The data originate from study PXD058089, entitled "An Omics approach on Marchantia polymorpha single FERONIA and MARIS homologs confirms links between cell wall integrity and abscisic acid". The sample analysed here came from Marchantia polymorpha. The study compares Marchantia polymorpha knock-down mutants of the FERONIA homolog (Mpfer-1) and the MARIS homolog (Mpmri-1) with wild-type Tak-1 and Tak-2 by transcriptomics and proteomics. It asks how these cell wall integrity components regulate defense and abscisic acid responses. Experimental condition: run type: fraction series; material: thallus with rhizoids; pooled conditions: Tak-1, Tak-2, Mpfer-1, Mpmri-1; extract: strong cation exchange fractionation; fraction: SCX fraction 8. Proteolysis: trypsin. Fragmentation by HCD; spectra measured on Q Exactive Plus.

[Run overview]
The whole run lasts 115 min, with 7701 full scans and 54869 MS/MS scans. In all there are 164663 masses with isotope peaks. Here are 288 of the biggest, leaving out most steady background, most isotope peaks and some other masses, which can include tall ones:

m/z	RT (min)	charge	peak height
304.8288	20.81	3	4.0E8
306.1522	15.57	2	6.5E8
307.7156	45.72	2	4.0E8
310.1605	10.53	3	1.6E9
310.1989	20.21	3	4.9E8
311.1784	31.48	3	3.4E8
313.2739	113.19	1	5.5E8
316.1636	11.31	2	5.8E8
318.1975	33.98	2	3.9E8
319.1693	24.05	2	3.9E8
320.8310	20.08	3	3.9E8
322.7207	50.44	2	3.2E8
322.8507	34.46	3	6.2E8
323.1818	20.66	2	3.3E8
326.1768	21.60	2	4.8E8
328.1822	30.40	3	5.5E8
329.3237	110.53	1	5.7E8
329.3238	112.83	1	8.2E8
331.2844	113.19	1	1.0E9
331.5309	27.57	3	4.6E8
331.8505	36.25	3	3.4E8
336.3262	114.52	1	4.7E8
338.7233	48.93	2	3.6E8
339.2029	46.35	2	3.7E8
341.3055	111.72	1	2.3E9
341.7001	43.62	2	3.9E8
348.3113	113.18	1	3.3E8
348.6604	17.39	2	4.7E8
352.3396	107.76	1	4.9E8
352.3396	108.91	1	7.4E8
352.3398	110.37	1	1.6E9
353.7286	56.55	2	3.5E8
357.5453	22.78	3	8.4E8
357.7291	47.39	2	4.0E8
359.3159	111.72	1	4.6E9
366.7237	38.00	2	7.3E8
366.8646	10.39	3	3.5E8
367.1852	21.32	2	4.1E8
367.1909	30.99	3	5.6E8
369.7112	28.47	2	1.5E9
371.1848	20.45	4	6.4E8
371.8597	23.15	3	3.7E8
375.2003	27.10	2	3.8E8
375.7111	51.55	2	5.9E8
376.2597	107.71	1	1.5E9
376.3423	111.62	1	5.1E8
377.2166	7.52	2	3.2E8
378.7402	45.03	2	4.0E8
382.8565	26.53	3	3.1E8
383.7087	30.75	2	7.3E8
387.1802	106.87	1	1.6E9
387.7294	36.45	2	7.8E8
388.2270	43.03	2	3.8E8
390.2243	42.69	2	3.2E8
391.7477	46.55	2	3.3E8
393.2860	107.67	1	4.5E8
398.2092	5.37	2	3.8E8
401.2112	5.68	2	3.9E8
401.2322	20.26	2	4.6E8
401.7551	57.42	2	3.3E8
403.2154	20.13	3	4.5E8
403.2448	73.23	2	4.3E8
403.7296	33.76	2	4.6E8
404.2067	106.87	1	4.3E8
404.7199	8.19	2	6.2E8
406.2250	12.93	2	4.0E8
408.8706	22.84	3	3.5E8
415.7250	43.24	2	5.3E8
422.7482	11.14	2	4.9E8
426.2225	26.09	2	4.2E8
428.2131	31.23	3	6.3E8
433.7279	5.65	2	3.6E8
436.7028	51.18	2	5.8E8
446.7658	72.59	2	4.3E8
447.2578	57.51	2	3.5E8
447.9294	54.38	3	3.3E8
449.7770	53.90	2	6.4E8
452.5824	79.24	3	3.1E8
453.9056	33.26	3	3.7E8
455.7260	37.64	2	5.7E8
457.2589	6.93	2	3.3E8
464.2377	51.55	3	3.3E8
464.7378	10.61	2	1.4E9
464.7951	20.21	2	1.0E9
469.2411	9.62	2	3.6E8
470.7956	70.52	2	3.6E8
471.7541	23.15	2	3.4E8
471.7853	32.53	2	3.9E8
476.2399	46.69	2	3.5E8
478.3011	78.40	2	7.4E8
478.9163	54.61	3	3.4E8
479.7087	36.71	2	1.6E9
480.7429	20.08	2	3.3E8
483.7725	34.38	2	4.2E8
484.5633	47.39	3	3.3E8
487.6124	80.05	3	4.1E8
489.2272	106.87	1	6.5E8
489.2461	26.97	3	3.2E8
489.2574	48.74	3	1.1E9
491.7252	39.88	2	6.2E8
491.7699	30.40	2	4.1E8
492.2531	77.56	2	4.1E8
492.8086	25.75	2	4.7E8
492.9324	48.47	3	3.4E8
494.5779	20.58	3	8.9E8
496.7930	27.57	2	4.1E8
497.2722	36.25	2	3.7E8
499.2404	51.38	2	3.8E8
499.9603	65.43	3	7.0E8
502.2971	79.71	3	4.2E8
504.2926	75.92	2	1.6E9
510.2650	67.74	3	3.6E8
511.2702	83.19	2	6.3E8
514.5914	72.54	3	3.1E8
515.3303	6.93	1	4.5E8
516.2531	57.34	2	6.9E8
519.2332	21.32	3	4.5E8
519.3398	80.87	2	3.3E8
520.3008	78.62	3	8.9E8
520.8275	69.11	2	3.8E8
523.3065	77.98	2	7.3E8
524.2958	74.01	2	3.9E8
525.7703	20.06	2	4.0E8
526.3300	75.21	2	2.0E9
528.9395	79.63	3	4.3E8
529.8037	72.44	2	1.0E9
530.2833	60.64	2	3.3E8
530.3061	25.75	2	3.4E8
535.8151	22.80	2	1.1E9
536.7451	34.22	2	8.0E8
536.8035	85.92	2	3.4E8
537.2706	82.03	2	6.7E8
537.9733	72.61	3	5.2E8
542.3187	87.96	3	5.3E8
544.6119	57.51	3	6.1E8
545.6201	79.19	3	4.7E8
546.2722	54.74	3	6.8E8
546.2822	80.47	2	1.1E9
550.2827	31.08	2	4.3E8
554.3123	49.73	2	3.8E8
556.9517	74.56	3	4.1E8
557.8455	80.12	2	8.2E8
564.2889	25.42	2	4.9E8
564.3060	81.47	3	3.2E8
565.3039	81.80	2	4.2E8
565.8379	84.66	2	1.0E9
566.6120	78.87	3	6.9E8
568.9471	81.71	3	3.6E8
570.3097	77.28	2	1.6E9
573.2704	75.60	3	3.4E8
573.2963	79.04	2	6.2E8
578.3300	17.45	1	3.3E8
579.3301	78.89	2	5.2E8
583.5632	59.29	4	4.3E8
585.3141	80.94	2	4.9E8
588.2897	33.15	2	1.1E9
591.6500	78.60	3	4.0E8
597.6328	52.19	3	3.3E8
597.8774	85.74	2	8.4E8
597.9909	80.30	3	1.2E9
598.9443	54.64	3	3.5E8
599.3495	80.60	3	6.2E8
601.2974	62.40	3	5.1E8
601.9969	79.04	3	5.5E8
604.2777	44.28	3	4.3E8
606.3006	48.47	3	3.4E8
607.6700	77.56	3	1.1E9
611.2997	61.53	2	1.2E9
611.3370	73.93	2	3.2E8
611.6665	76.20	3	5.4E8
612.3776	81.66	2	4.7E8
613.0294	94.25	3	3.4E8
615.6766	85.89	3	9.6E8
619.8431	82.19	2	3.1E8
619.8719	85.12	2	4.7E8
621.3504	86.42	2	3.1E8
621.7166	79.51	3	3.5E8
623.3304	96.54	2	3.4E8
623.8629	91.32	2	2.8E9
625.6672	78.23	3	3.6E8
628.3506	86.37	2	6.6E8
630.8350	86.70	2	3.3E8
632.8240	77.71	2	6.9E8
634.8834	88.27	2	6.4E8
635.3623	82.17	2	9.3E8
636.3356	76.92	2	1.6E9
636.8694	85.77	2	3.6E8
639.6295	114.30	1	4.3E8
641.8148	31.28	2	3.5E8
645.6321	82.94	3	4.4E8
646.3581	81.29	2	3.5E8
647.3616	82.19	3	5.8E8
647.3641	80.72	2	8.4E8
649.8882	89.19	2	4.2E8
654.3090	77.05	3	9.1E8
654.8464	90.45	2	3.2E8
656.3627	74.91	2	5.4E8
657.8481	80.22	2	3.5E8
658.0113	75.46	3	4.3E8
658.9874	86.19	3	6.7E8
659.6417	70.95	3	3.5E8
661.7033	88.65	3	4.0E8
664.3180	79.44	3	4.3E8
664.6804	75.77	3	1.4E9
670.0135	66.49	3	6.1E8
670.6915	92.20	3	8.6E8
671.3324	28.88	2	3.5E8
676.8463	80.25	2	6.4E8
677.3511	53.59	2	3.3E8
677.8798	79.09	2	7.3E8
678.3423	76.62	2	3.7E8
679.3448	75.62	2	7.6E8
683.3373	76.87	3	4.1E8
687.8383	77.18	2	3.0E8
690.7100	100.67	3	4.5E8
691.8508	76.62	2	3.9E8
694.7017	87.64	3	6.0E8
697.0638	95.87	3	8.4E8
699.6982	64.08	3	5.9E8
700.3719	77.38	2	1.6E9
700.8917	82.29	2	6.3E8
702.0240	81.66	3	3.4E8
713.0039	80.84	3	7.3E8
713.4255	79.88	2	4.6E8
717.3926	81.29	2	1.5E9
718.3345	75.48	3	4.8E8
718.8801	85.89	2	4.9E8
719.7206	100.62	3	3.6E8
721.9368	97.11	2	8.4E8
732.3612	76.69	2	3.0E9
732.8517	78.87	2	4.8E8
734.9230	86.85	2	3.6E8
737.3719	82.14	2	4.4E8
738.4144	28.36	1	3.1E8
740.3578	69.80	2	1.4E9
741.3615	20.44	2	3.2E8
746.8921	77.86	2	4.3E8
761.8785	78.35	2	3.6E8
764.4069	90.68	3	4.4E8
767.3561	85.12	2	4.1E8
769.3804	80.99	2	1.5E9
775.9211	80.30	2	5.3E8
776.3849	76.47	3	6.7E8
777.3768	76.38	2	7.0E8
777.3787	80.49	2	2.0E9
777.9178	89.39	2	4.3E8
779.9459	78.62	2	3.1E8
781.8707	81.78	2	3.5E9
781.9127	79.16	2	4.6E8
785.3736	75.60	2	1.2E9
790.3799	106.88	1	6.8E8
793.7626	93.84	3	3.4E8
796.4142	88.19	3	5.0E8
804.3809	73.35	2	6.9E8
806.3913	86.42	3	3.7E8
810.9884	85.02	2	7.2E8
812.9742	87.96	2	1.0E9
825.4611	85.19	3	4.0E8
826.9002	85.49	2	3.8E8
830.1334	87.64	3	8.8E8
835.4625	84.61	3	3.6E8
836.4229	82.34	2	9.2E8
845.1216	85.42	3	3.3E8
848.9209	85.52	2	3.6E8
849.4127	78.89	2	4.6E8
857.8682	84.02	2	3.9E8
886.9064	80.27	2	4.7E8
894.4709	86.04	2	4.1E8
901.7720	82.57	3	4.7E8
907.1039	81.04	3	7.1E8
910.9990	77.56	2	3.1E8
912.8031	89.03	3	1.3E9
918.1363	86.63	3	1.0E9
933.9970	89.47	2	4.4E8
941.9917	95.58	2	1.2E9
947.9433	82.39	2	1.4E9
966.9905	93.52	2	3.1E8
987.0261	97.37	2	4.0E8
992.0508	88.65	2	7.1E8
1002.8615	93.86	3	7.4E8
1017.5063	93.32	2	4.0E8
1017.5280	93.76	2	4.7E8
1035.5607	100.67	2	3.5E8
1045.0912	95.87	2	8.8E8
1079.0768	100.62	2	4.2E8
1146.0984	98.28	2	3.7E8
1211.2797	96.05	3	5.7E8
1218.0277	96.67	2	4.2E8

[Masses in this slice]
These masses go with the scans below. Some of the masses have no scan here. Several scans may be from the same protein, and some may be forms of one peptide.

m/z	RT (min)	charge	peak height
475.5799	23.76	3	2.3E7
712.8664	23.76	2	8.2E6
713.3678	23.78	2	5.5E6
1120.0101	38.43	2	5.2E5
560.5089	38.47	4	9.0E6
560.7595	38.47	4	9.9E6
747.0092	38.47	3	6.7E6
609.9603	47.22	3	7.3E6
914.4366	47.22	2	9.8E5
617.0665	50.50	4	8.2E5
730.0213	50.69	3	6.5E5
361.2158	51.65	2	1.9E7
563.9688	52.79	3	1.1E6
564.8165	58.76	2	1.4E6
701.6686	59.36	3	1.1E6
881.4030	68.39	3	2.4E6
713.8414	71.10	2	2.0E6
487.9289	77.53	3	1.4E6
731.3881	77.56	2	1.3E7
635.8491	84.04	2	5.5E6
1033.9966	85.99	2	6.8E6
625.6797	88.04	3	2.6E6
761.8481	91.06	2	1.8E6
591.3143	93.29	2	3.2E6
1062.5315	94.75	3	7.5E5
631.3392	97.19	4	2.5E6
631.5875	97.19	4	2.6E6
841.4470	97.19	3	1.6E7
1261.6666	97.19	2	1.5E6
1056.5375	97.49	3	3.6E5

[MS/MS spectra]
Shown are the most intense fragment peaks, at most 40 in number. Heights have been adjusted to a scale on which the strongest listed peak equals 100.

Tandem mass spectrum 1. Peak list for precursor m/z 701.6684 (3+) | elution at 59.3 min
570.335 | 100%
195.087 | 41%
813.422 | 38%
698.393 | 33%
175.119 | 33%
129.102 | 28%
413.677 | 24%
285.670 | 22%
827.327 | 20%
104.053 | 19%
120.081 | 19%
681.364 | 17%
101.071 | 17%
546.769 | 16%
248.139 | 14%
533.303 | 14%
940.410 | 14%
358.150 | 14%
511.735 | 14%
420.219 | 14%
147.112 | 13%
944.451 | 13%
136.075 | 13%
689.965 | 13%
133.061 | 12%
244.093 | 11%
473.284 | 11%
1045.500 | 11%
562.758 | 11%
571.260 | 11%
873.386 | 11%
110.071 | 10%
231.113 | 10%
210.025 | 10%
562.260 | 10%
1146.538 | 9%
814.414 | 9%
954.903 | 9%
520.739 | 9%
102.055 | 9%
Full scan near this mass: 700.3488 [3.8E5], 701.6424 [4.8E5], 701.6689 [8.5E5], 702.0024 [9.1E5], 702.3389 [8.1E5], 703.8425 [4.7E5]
Ion assignments: a1 (101.071); immonium E (102.055); immonium M (104.053); immonium H (110.071); immonium F (120.081); y1 (175.119); internal DQ (244.093); a2 (248.139); y5++ (285.670); b7-H2O++ (413.677); y4 (473.284); b9-H2O++ (520.739); y5 (570.335); b10-H2O++ (571.260); y6-NH3 (681.364); y6 (698.393); y7 (813.422); b7-NH3 (827.327); b8-NH3 (940.410); y8 (944.451); y9 (1045.500); y10 (1146.538)
Suggested sequence: QFSSHQELTTMDQPGQLR
Est. probability: 90%

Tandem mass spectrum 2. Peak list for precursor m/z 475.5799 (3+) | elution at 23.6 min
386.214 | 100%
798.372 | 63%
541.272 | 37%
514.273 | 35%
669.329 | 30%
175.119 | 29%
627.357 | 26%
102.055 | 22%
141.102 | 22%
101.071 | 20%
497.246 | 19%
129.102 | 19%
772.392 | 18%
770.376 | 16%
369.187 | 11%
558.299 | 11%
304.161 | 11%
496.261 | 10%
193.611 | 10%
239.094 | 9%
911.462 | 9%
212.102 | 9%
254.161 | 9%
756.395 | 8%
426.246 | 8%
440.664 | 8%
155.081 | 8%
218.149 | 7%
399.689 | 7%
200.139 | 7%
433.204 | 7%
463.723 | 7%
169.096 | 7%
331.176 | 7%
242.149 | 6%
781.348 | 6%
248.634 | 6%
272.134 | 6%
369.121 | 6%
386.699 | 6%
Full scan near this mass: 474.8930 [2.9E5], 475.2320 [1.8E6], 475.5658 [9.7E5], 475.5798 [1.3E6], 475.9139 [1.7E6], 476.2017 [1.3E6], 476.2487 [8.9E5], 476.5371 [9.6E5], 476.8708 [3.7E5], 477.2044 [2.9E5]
Ion assignments: immonium Q (101.071); immonium E (102.055); y1 (175.119); y3++ (193.611); internal PN (212.102); internal LQ (242.149); b2 (254.161); y2-NH3 (272.134); y3-NH3 (369.187); y3 (386.214); b7++ (399.689); b4 (426.246); y4-H2O (496.261); y4-NH3 (497.246); y4 (514.273); b5 (541.272); y5 (627.357); b6 (669.329); y6 (756.395); a7 (770.376); b7-NH3 (781.348); b7 (798.372); b8 (911.462)
Suggested sequence: RPTADQELQPNR
Est. probability: 99%

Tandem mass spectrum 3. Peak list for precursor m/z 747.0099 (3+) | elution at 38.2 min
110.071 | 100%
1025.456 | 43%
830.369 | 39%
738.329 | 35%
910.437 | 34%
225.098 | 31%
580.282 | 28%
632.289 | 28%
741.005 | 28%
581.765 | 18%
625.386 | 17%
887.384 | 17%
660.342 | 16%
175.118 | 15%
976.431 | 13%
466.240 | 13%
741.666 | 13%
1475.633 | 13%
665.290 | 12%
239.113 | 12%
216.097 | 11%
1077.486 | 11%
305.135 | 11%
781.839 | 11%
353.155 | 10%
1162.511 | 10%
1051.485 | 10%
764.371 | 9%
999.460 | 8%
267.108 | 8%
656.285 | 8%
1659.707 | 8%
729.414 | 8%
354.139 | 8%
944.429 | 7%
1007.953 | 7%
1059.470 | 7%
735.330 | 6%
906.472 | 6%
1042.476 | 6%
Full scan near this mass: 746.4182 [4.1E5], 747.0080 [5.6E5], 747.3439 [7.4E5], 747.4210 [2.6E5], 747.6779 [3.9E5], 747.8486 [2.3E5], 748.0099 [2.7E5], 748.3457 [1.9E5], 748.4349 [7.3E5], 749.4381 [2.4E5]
Ion assignments: immonium H (110.071); y1 (175.118); internal SQ (216.097); b2 (225.098); internal TH (239.113); b3 (353.155); internal DTH (354.139); b4 (466.240); b5 (580.282); y10++ (581.765); y11++ (632.289); b12-H2O++ (656.285); y6 (660.342); b12++ (665.290); y13++ (738.329); p-H2O+++ (741.005); b7 (764.371); y14++ (781.839); y15++ (830.369); y16++ (887.384); y8 (910.437); b9 (976.431); y18-NH3++ (999.460); y18++ (1007.953); y9 (1025.456); y19-H2O++ (1042.476); y19++ (1051.485); b10-H2O (1059.470); b10 (1077.486); y10 (1162.511); y13 (1475.633); y15 (1659.707)
Suggested sequence: HSQINPSPDTHDYSGSNLNR
Est. probability: 99%

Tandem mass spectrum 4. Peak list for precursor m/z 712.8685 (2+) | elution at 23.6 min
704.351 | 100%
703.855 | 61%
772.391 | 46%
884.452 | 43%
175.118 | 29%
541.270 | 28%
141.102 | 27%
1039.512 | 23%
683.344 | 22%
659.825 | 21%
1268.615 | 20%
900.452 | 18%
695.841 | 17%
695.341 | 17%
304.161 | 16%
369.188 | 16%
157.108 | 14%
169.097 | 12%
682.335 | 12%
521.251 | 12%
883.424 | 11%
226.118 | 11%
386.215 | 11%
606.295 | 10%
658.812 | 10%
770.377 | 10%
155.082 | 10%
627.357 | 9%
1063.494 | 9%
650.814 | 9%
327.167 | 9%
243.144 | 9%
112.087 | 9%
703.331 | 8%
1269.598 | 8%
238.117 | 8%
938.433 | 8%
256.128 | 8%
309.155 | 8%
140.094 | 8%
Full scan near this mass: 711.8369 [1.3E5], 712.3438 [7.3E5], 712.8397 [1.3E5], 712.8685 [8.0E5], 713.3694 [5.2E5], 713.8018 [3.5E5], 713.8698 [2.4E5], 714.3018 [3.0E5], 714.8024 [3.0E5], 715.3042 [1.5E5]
The same neutral mass as scan 2, at another charge and at about the same time. Recurring here: that scan's b5, y1, y3 and y5.
Ion assignments: immonium R-NH3 (112.087); y1-H2O (157.108); y1 (175.118); internal QP (226.118); y3-NH3 (369.188); y3 (386.215); b5 (541.270); y5 (627.357); p-H2O++ (703.855); p-NH3++ (704.351); y7 (884.452); b9 (1039.512); y11 (1268.615)
Suggested sequence: RPTADQELQPNR
Est. probability: 90%

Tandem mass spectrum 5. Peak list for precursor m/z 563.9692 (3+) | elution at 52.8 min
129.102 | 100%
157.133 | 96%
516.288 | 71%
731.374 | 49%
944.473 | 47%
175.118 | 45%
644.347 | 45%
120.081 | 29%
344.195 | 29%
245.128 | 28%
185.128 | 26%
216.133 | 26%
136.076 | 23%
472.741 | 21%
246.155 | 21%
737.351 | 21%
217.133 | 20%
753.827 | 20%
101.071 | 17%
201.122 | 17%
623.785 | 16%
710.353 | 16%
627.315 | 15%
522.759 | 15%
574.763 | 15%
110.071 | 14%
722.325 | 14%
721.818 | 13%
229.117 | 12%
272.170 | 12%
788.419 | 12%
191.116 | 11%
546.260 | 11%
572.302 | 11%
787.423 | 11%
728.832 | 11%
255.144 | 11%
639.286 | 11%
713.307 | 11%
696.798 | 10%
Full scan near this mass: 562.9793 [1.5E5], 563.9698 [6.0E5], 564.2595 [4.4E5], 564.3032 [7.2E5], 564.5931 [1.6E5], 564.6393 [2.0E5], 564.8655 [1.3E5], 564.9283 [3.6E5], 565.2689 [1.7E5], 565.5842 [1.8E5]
Ion assignments: immonium Q (101.071); immonium F (120.081); y1 (175.118); b2 (216.133); y2 (246.155); internal PFV (344.195); y5 (516.288); internal PFVID (572.302); y6-NH3 (627.315); y6 (644.347); y7 (731.374); b7 (787.423)
Suggested sequence: SKPFVIDATSQGNVAR
Est. probability: 90%

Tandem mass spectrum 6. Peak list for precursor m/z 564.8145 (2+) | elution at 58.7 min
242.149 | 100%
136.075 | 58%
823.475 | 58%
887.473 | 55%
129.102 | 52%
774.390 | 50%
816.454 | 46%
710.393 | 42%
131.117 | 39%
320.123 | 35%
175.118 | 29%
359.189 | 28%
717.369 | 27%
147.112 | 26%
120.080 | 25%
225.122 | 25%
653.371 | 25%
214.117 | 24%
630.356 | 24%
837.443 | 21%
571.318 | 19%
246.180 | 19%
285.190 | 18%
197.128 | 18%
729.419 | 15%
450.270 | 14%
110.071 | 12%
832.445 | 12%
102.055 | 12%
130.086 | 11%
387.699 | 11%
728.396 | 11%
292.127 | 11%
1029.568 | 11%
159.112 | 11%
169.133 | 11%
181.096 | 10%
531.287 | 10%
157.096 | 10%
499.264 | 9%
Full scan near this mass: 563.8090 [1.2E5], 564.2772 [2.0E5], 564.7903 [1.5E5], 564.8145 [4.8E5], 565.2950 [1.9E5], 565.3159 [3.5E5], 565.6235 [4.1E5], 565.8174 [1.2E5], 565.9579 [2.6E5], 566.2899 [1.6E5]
Ion assignments: y1 (175.118); b2-NH3 (225.122); b2 (242.149); y6++ (359.189); y7++ (387.699); y6-CH4SO (653.371); y7-CH4SO (710.393); y6 (717.369); y7 (774.390); y8-CH4SO (823.475); y8 (887.473)
Suggested sequence: LQLGPGQLM[+15.9949]R
Est. probability: 80%

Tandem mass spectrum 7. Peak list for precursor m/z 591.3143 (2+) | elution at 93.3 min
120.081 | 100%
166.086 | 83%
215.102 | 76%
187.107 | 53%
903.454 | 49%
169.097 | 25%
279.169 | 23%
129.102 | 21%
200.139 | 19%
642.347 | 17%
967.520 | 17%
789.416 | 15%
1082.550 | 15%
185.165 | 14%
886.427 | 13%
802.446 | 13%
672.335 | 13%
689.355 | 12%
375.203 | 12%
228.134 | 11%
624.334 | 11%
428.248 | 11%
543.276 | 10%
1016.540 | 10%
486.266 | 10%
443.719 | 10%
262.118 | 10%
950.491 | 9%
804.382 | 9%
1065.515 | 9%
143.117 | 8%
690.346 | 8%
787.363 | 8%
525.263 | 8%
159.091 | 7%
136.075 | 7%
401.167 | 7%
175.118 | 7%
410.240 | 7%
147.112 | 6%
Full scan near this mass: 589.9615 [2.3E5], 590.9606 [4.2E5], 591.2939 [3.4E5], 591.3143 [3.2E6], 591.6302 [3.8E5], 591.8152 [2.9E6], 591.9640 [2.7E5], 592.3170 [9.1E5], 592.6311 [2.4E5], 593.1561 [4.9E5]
Ion assignments: immonium F (120.081); y1 (166.086); a2 (187.107); internal NL-CO (200.139); b2 (215.102); internal NL (228.134); internal FN (262.118); y2 (279.169); y3-H2O (375.203); b4 (401.167); internal ADKL (428.248); b8-NH3++ (443.719); b6-H2O (624.334); b6 (642.347); b7 (789.416); b8-NH3 (886.427); b8 (903.454); y8-NH3 (950.491); y8 (967.520); b9 (1016.540); y9-NH3 (1065.515); y9 (1082.550)
Suggested sequence: VDADKLFNLF
Est. probability: 99%

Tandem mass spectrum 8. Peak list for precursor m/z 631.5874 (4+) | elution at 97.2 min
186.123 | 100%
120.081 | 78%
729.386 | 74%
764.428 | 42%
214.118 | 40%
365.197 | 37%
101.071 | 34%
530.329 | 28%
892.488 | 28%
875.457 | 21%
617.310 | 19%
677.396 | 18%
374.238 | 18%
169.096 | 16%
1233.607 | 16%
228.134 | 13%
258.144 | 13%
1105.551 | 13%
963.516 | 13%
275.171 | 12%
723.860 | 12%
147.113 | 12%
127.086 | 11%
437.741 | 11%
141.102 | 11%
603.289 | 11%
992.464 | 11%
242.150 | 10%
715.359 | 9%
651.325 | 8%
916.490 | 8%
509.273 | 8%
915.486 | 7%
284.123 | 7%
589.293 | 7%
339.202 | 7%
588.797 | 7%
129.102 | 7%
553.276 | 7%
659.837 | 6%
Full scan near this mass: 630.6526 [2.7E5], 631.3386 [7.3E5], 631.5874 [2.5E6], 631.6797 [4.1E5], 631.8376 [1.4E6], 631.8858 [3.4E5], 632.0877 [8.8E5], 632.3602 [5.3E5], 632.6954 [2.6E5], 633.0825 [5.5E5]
Ion assignments: immonium Q (101.071); immonium F (120.081); y1-H2O (129.102); y1 (147.113); a2 (186.123); b2 (214.118); internal VQ (228.134); internal LQ (242.150); y2-NH3 (258.144); y2 (275.171); internal GPE (284.123); y6++ (339.202); y3 (374.238); y8-H2O++ (437.741); y5 (530.329); b11++ (603.289); b12-NH3++ (651.325); b12++ (659.837); y6 (677.396); b13++ (723.860); y7 (764.428); y8-NH3 (875.457); y8 (892.488); y9 (963.516)
Suggested sequence: NVGPEITEHDLLQLAQSFGVVQK selected as M+1
Est. probability: 99%

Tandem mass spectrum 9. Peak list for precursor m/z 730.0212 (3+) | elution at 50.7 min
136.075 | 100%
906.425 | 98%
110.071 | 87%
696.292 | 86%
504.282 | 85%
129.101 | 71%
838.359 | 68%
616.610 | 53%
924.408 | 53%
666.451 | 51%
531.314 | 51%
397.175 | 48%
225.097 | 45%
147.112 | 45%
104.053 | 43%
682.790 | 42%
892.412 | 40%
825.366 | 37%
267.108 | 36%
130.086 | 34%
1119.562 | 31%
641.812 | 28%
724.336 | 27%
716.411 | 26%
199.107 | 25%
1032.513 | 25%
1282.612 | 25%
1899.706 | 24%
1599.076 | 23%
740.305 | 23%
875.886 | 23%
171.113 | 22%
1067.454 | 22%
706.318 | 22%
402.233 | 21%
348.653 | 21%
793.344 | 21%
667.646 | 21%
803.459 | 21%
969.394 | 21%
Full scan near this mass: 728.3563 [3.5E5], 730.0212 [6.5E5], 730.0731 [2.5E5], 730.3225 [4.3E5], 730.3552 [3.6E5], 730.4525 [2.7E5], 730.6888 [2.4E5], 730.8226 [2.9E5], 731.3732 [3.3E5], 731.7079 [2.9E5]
Ion assignments: immonium H (110.071); y1-H2O (129.101); y1-NH3 (130.086); immonium Y (136.075); y1 (147.112); internal LG (171.113); b2 (267.108); b7++ (348.653); b8++ (397.175); y8++ (402.233); y5 (531.314); y12++ (641.812); b7 (696.292); p-NH3+++ (724.336); b8 (793.344); y8 (803.459); b9 (906.425); y10 (1032.513); y11 (1119.562); y12 (1282.612)
Suggested sequence: HESLGDGPLYSNDSGKPSLSK
Est. probability: 90%

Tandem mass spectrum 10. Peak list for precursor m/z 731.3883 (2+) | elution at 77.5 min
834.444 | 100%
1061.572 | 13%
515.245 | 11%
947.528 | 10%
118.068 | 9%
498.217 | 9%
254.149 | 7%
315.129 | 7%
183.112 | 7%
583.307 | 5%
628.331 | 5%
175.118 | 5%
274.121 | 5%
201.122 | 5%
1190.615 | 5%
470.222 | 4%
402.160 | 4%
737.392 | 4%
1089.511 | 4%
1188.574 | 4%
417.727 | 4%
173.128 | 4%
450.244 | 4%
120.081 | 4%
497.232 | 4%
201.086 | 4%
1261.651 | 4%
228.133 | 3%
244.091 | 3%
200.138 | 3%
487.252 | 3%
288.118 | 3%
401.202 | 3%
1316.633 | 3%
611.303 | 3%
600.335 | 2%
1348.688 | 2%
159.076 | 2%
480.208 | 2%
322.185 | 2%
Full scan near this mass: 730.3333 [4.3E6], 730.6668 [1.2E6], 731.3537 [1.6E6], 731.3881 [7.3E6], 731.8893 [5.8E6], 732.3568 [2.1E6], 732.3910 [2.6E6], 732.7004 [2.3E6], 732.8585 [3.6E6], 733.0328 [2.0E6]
Ion assignments: immonium F (120.081); internal SA (159.076); a2 (173.128); y1 (175.118); b2-H2O (183.112); internal NL-CO (200.138); internal AE (201.086); b2 (201.122); internal NL (228.133); internal EN (244.091); b3-H2O (254.149); internal SAE (288.118); internal AEN (315.129); y2 (322.185); b4 (401.202); internal SAEN (402.160); y7++ (417.727); y3 (450.244); a5 (487.252); b5-H2O (497.232); b5-NH3 (498.217); b5 (515.245); a6 (600.335); b6-NH3 (611.303); b6 (628.331); y6 (737.392); y7 (834.444); y8 (947.528); y9 (1061.572); y10 (1190.615); y11 (1261.651); y12 (1348.688)
Suggested sequence: ISAENLPSSIQFR
Est. probability: 99%

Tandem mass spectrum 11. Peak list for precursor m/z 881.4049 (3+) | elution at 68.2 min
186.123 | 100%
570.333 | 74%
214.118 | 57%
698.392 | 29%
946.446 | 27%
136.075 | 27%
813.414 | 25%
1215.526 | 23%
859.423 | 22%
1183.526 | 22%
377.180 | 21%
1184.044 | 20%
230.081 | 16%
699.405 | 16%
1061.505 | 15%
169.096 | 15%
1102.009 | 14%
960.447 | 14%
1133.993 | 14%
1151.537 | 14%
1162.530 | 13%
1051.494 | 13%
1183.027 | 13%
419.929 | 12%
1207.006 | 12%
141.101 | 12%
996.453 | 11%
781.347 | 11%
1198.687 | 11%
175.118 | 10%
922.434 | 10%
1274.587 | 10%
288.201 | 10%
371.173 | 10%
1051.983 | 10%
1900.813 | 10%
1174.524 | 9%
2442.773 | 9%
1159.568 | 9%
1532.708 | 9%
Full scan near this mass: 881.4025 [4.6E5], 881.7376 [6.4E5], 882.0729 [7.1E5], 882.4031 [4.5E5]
Compared with scan 1, this peptide measures about 539.21 Da heavier. The peaks in common include that scan's y1, y5, y6 and y7.
Ion assignments: immonium Y (136.075); y1 (175.118); a2 (186.123); b2 (214.118); y2 (288.201); b3 (377.180); y5 (570.333); y6 (698.392); y7 (813.414); y16++ (922.434); y8 (960.447); y18-NH3++ (1051.494); y9 (1061.505); y10 (1162.530); b10-CH4SO (1174.524); y13 (1532.708)
Suggested sequence: NVYM[+15.9949]QFSSHQELTTM[+15.9949]DQPGQLR
Est. probability: 99%

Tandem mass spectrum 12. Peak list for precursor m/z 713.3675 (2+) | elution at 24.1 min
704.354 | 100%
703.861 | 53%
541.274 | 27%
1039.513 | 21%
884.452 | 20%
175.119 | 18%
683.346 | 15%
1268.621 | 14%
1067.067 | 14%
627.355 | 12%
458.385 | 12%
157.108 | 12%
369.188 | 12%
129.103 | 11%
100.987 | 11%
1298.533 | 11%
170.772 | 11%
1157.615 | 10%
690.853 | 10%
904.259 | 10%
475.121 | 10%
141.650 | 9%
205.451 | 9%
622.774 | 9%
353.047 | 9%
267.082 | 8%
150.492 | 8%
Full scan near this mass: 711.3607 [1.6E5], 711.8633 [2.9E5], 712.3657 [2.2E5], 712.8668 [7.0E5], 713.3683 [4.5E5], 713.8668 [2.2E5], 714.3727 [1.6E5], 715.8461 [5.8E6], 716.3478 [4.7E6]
Ion assignments: y1-H2O (157.108); y1 (175.119); y3-NH3 (369.188); b5 (541.274); y5 (627.355); p-H2O++ (703.861); p-NH3++ (704.354); y7 (884.452); b9 (1039.513); y11 (1268.621)
Suggested sequence: RPTADQELQPNR selected as M+1
Est. probability: 90%

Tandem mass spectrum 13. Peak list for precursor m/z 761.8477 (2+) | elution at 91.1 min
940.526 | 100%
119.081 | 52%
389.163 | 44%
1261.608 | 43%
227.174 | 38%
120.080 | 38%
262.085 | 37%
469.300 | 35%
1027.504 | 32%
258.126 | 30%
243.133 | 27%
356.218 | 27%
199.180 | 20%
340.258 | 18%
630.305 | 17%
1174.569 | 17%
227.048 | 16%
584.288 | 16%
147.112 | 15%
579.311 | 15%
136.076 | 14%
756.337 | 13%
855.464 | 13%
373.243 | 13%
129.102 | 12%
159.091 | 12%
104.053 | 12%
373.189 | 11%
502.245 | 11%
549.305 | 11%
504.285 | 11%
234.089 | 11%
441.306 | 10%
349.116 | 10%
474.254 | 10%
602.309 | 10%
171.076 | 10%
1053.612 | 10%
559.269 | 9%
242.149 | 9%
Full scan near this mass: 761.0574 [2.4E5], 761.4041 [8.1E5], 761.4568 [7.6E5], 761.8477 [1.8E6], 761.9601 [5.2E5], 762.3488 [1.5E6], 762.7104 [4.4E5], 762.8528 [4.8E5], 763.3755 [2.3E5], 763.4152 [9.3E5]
Ion assignments: immonium F (120.080); y1-H2O (129.102); immonium Y (136.076); y1 (147.112); a2 (234.089); b2 (262.085); b3 (349.116); y5 (579.311); y7 (855.464); y9 (1027.504); y10 (1174.569); y11 (1261.608)
Suggested sequence: TC[+57.0215]SFGDYIADFVK
Est. probability: 99%

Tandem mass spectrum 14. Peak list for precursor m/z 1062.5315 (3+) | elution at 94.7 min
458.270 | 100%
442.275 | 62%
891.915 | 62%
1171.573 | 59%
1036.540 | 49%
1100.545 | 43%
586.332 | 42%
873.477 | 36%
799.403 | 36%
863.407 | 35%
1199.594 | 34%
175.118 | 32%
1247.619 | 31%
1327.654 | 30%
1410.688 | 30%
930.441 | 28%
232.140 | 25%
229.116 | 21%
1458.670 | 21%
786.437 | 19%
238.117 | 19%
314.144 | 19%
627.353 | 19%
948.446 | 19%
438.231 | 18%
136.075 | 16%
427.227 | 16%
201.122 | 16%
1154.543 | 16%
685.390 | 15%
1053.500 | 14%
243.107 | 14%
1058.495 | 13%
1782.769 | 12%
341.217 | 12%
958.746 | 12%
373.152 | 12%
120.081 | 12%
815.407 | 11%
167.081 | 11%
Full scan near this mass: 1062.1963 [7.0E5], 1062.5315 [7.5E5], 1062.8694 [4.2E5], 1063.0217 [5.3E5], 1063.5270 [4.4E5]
Ion assignments: immonium Y (136.075); y1 (175.118); internal IS (201.122); internal DI (229.116); b2 (243.107); b3 (314.144); b4 (427.227); y4 (458.270); y5 (586.332); y6 (685.390); y7 (786.437); b7 (815.407); y8 (873.477); y9 (1036.540); b9 (1058.495); b10-NH3 (1154.543); b10 (1171.573); y10 (1199.594); y11 (1327.654); y12 (1458.670)
Suggested sequence: NQALLQM[+15.9949]QDIPSAISVMQYYSTVQPSVR selected as M+2
Est. probability: 98%

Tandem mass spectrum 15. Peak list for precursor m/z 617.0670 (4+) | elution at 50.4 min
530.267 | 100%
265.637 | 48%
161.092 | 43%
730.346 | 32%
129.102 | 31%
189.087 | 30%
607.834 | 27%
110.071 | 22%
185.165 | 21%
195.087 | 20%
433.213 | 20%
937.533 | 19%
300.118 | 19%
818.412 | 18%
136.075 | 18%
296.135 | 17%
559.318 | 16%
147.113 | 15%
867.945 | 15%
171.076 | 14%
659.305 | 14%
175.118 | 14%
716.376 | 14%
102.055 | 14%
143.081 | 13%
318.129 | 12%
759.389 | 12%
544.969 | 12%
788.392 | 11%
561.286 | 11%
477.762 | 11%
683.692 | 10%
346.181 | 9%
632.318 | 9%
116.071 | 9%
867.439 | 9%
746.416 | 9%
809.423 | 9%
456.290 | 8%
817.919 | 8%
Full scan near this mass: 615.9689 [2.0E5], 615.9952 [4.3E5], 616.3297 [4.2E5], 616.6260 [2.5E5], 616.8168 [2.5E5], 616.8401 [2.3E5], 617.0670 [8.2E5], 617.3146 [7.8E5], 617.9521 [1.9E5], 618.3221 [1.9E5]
Ion assignments: immonium E (102.055); immonium H (110.071); a2 (161.092); b2-H2O (171.076); y1 (175.118); b2 (189.087); y5++ (265.637); b3-H2O (300.118); b3 (318.129); y3 (346.181); y4 (433.213); y5 (530.267); y6 (659.305); y21+++ (716.376); y7 (730.346); y22+++ (759.389); y23+++ (788.392); y16++ (867.439); b17++ (867.945)
Suggested sequence: TSEVASGVHQIKPSAEIAEPSGNR selected as M+1
Est. probability: 90%

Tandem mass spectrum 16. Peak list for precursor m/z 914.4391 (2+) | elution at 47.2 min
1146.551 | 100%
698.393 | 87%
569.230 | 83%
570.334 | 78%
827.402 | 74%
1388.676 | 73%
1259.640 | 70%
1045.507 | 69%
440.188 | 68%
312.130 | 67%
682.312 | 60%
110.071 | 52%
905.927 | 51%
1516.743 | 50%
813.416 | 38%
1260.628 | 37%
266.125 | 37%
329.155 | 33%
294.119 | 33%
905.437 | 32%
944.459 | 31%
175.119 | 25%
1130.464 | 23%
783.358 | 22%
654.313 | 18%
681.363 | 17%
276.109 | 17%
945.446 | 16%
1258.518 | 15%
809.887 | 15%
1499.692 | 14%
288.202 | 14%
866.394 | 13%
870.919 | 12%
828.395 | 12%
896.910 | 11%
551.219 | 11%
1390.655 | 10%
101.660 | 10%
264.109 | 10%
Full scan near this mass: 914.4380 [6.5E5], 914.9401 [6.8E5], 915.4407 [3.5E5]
Compared with scan 1, the neutral mass is about 275.12 Da lighter. The peaks in common include scan 1's y1, y5, y6, y7, y8, y9 and y10.
Ion assignments: immonium H (110.071); y1 (175.119); internal HQ (266.125); y2 (288.202); b3-H2O (294.119); b3 (312.130); b4 (440.188); b5-H2O (551.219); b5 (569.230); y5 (570.334); y6-NH3 (681.363); b6 (682.312); y6 (698.393); b7 (783.358); y7 (813.416); y14++ (827.402); b8-H2O (866.394); y15++ (870.919); p-H2O++ (905.437); p-NH3++ (905.927); y8 (944.459); y9 (1045.507); y10 (1146.551); y11 (1259.640); y12 (1388.676); y13 (1516.743)
Suggested sequence: SSHQELTTMDQPGQLR
Est. probability: 99%

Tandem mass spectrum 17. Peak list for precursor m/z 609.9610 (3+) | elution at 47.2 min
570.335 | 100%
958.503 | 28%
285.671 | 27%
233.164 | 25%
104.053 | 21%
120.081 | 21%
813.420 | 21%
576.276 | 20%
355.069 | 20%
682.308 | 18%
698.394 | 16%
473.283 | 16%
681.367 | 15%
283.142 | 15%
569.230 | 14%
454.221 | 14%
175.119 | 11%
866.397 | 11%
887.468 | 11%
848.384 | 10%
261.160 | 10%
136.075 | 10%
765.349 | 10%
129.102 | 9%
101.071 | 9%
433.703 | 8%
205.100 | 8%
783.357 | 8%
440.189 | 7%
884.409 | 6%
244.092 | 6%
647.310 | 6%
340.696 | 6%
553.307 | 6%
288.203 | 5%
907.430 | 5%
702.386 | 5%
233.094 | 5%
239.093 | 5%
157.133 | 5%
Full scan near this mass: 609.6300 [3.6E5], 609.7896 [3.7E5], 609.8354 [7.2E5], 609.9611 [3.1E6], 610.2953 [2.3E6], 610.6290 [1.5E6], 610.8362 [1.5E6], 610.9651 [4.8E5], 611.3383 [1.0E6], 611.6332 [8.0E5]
The same neutral mass as scan 16, at another charge and at about the same time. The peaks in common include scan 16's b5, b6, b7, y1, y2, y5, y6 and y7.
Ion assignments: immonium Q (101.071); immonium M (104.053); y1 (175.119); internal TM-CO (205.100); internal TM (233.094); internal DQ (244.092); internal QPG (283.142); y5++ (285.671); y2 (288.203); b8-H2O++ (433.703); b4 (440.189); y4 (473.283); y5-NH3 (553.307); b5 (569.230); y5 (570.335); y6-NH3 (681.367); b6 (682.308); y6 (698.394); b7-H2O (765.349); b7 (783.357); y7 (813.420); b8-H2O (866.397); b8 (884.409)
Suggested sequence: SSHQELTTMDQPGQLR
Est. probability: 99%

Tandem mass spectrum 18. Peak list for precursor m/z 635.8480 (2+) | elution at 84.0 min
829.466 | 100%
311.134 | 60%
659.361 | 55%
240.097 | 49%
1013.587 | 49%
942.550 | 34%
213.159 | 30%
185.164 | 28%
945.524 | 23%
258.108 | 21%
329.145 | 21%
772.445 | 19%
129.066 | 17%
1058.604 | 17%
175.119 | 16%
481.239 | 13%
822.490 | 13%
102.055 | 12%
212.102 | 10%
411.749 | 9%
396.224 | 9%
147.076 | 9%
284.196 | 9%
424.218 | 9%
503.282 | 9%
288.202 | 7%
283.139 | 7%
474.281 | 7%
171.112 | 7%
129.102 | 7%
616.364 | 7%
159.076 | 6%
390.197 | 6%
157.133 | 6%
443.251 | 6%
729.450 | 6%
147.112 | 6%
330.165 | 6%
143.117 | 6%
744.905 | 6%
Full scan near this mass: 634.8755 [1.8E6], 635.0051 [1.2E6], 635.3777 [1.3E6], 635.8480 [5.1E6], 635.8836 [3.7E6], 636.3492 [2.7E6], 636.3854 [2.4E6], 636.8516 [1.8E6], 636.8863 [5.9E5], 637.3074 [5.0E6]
Ion assignments: a1 (102.055); internal LG-CO (143.117); internal LG (171.112); y1 (175.119); b2-H2O (240.097); b2 (258.108); internal LGL (284.196); y2 (288.202); b3-H2O (311.134); b3 (329.145); b4-H2O (424.218); y3 (474.281); b5-H2O (481.239); y5 (659.361); y6 (772.445); y7 (829.466); y8 (942.550); y9 (1013.587)
Suggested sequence: EQALGLGQWLR
Est. probability: 99%

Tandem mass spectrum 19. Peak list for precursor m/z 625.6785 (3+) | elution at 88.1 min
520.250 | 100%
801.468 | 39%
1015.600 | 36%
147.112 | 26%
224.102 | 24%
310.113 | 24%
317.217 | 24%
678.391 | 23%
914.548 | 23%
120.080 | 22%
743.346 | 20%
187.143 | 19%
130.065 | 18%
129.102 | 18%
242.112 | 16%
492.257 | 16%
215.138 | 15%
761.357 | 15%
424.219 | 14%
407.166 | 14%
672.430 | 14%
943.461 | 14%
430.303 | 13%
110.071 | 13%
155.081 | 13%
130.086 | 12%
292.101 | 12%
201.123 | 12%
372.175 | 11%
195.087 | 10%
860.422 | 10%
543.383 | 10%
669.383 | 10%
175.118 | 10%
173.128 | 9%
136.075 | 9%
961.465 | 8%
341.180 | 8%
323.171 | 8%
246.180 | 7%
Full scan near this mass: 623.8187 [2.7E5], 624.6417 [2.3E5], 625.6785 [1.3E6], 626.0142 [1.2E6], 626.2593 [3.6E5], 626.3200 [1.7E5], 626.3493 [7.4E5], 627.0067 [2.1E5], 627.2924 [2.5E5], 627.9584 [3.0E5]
Ion assignments: immonium H (110.071); y1-H2O (129.102); y1-NH3 (130.086); y1 (147.112); internal PG (155.081); internal VT-CO (173.128); internal TL-CO (187.143); b2 (195.087); internal VT (201.123); internal TL (215.138); internal PGS-H2O (224.102); internal PGS (242.112); y2 (246.180); b3-H2O (292.101); b3 (310.113); y3 (317.217); internal PGSV (341.180); b8-H2O++ (372.175); b4 (407.166); y4 (430.303); a5 (492.257); b5 (520.250); y5 (543.383); y13-H2O++ (669.383); y6 (672.430); y13++ (678.391); b8-H2O (743.346); b8 (761.357); y7 (801.468); b9 (860.422); y8 (914.548); b10-H2O (943.461); b10 (961.465); y9 (1015.600)
Suggested sequence: HGDPIPGSVTLEELIAVK
Est. probability: 99%

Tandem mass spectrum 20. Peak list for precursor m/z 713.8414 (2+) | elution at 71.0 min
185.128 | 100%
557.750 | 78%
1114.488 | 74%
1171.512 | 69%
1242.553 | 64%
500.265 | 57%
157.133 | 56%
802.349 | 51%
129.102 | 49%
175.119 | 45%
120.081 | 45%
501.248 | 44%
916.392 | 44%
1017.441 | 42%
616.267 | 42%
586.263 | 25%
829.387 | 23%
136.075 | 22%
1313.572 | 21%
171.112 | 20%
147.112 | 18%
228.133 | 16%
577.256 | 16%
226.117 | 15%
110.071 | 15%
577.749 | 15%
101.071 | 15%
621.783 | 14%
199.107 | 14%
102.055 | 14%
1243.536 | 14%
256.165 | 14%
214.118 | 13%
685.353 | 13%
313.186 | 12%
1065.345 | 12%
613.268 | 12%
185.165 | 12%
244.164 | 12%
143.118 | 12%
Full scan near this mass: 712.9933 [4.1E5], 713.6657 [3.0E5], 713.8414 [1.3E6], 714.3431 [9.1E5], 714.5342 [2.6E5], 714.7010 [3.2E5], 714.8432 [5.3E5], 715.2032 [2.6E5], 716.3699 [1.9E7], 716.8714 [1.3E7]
Ion assignments: immonium Y (136.075); a2 (157.133); internal PT-CO (171.112); y1 (175.119); b2 (185.128); internal PT (199.107); internal AGP (226.117); b3 (256.165); b4 (313.186); y3 (501.248); y8++ (557.750); y9-H2O++ (577.256); y9-NH3++ (577.749); y9++ (586.263); y10-NH3++ (613.268); y4 (616.267); y10++ (621.783); y5 (802.349); y6 (916.392); y7 (1017.441); y8 (1114.488); y9 (1171.512); y10 (1242.553)
Suggested sequence: IAAGPTNWDYYR
Est. probability: 99%

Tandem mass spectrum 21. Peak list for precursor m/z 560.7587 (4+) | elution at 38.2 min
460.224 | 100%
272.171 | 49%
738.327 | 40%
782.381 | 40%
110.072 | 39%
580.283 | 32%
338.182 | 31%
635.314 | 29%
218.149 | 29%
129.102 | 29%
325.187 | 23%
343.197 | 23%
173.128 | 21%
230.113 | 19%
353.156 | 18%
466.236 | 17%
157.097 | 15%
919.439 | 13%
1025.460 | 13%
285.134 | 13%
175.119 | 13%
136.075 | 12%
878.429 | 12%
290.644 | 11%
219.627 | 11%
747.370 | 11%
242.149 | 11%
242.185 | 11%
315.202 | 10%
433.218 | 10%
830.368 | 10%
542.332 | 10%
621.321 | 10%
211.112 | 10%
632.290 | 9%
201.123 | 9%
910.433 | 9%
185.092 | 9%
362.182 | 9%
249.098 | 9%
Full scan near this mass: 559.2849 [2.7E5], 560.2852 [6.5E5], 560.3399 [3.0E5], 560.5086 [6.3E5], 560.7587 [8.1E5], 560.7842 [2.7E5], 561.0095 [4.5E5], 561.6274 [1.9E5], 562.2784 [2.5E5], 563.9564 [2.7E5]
Ion assignments: immonium H (110.072); immonium Y (136.075); y1 (175.119); b5++ (290.644); internal INP (325.187); b3 (353.156); b4 (466.236); b5 (580.283); y11++ (632.290); y13++ (738.327); y7 (747.370); y15++ (830.368); y8 (910.433); y9 (1025.460)
Suggested sequence: HSQINPSPDTHDYSGSNLNR selected as M+1
Est. probability: 90%

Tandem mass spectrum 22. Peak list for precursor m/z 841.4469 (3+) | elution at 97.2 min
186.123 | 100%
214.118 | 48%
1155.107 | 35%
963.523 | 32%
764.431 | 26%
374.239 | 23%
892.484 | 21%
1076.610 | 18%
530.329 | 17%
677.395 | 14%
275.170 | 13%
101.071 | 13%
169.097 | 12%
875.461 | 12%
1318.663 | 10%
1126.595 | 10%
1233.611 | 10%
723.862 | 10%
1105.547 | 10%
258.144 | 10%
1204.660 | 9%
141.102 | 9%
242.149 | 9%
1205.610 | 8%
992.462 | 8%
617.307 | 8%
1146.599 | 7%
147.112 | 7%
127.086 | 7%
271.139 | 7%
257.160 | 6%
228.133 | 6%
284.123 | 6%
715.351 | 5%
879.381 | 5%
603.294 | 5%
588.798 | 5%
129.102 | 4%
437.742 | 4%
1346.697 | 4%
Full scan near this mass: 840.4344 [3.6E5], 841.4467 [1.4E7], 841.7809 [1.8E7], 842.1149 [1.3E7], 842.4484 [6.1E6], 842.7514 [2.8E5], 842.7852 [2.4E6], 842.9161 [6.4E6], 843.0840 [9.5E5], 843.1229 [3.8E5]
Ion assignments: immonium Q (101.071); y1-H2O (129.102); y1 (147.112); a2 (186.123); b2 (214.118); internal VQ (228.133); internal LQ (242.149); y2-H2O (257.160); y2-NH3 (258.144); b3 (271.139); y2 (275.170); internal GPE (284.123); y3 (374.239); y8-H2O++ (437.742); y5 (530.329); b11++ (603.294); y6 (677.395); b13-NH3++ (715.351); b13++ (723.862); y7 (764.431); y8-NH3 (875.461); y8 (892.484); y9 (963.523); y10 (1076.610); y20++ (1126.595); y21-NH3++ (1146.599); y21++ (1155.107); y11 (1204.660); b12 (1318.663)
Suggested sequence: NVGPEITEHDLLQLAQSFGVVQK
Est. probability: 99%

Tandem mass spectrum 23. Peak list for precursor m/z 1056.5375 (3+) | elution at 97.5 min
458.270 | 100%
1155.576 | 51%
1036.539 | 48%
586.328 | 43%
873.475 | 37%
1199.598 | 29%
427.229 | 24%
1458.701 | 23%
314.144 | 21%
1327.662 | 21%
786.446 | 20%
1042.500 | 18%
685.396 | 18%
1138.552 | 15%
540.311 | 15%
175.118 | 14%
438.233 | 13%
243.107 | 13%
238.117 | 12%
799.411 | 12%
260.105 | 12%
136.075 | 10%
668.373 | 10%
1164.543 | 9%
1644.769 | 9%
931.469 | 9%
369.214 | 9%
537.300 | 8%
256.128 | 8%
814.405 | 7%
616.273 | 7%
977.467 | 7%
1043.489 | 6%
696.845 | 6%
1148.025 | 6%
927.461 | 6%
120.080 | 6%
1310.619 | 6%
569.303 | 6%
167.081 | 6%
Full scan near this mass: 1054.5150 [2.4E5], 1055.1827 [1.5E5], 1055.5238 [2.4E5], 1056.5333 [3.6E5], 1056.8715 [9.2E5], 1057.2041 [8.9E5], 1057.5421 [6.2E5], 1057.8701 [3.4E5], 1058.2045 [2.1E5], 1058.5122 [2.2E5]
Ion assignments: immonium Y (136.075); y1 (175.118); internal PSA-H2O (238.117); b2 (243.107); internal PSA (256.128); internal QM (260.105); b3 (314.144); internal IPSA (369.214); b4 (427.229); y4 (458.270); b5 (540.311); y5-NH3 (569.303); y5 (586.328); b6 (668.373); y6 (685.396); y7 (786.446); b7 (799.411); y8 (873.475); b8 (927.461); y9 (1036.539); b9 (1042.500); b10-NH3 (1138.552); b10 (1155.576); y10 (1199.598); y11-NH3 (1310.619); y11 (1327.662); y12 (1458.701)
Suggested sequence: NQALLQMQDIPSAISVMQYYSTVQPSVR
Est. probability: 99%

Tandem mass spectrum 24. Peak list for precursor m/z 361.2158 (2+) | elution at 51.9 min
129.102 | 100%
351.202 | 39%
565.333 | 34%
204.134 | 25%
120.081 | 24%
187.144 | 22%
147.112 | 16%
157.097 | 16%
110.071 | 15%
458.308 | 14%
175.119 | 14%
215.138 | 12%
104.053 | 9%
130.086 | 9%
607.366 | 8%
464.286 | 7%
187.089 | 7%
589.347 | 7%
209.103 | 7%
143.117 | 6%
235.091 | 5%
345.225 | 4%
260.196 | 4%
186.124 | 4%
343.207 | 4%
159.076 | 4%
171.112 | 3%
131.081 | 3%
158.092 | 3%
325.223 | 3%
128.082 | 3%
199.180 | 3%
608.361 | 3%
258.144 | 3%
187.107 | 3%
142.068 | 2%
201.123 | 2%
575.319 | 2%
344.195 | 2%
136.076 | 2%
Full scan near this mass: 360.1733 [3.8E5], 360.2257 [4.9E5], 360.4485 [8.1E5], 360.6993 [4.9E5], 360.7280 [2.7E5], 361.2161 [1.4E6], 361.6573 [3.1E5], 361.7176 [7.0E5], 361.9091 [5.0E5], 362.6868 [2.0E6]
Ion assignments: immonium F (120.081); a2 (129.102); y1-NH3 (130.086); y1 (147.112); b2 (157.097); y2-H2O (186.124); y2-NH3 (187.107); internal TL-CO (187.144); internal VT (201.123); y2 (204.134); internal TL (215.138); b3 (258.144); y3 (351.202); y4 (464.286); y5 (565.333); b6 (575.319)
Suggested sequence: GVTLFGK
Est. probability: 75%

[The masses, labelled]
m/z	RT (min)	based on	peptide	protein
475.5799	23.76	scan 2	RPTADQELQPNR	RRM domain-containing protein (A0A176W113)
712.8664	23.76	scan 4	RPTADQELQPNR	RRM domain-containing protein (A0A176W113)
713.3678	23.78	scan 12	RPTADQELQPNR selected as M+1	RRM domain-containing protein (A0A176W113)
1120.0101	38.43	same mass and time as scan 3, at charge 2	HSQINPSPDTHDYSGSNLNR	RRM domain-containing protein (A0A176W113)
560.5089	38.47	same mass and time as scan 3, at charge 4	HSQINPSPDTHDYSGSNLNR	RRM domain-containing protein (A0A176W113)
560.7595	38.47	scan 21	HSQINPSPDTHDYSGSNLNR selected as M+1	RRM domain-containing protein (A0A176W113)
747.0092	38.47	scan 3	HSQINPSPDTHDYSGSNLNR	RRM domain-containing protein (A0A176W113)
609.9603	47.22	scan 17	SSHQELTTMDQPGQLR	RRM domain-containing protein (A0A176W113)
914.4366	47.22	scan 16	SSHQELTTMDQPGQLR	RRM domain-containing protein (A0A176W113)
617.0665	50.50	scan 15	TSEVASGVHQIKPSAEIAEPSGNR selected as M+1	C2H2-type domain-containing protein (A0AAF6BYL3)
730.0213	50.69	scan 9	HESLGDGPLYSNDSGKPSLSK	C2H2-type domain-containing protein (A0AAF6BYL3)
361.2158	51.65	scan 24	GVTLFGK (uncertain)	RRM domain-containing protein (A0A176W113), if the peptide is right
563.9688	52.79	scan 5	SKPFVIDATSQGNVAR	C2H2-type domain-containing protein (A0AAF6BYL3)
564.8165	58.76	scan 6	LQLGPGQLM[+15.9949]R (uncertain)	Acid phosphatase (A0A176WM33), if the peptide is right
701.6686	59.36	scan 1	QFSSHQELTTMDQPGQLR	RRM domain-containing protein (A0A176W113)
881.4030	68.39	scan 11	NVYM[+15.9949]QFSSHQELTTM[+15.9949]DQPGQLR	RRM domain-containing protein (A0A176W113)
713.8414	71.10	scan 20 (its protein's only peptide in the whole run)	IAAGPTNWDYYR	GPN-loop GTPase 2 (A0AAF6BI59) (rests on one peptide)
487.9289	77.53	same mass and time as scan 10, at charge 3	ISAENLPSSIQFR	Acid phosphatase (A0A176WM33)
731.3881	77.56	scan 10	ISAENLPSSIQFR	Acid phosphatase (A0A176WM33)
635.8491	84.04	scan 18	EQALGLGQWLR	Acid phosphatase (A0A176WM33)
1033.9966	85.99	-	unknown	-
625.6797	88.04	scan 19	HGDPIPGSVTLEELIAVK	Acid phosphatase (A0A176WM33)
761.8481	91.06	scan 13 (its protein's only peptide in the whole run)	TC[+57.0215]SFGDYIADFVK	Fe2OG dioxygenase domain-containing protein (A0AAF6B2N5) (rests on one peptide)
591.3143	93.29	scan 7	VDADKLFNLF	RRM domain-containing protein (A0A176W113)
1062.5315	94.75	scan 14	NQALLQM[+15.9949]QDIPSAISVMQYYSTVQPSVR selected as M+2	RRM domain-containing protein (A0A176W113)
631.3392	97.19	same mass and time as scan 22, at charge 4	NVGPEITEHDLLQLAQSFGVVQK	RRM domain-containing protein (A0A176W113)
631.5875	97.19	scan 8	NVGPEITEHDLLQLAQSFGVVQK selected as M+1	RRM domain-containing protein (A0A176W113)
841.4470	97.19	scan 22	NVGPEITEHDLLQLAQSFGVVQK	RRM domain-containing protein (A0A176W113)
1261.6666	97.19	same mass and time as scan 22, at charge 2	NVGPEITEHDLLQLAQSFGVVQK	RRM domain-containing protein (A0A176W113)
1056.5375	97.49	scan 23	NQALLQMQDIPSAISVMQYYSTVQPSVR	RRM domain-containing protein (A0A176W113)

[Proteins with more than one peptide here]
- Scans 1, 2, 3, 4, 7, 8, 11, 12, 14, 16, 17, 21, 22 and 23: 8 peptides of RRM domain-containing protein (AXG93_3040s1210, A0A176W113). These scans cover residues 87-109, 117-144, 147-180, 396-405 and 458-477 of its 571 residues. Scan 24 may belong here too.
- Scans 5, 9 and 15: 3 peptides of C2H2-type domain-containing protein (Mp_7g11940, A0AAF6BYL3). These scans cover residues 747-770, 2018-2038 and 2301-2316 of its 2385 residues.
- Scans 10, 18 and 19: 3 peptides of Acid phosphatase (AXG93_4689s1600, A0A176WM33). These scans cover residues 84-94, 103-115 and 232-249 of its 403 residues. Scan 6 may belong here too.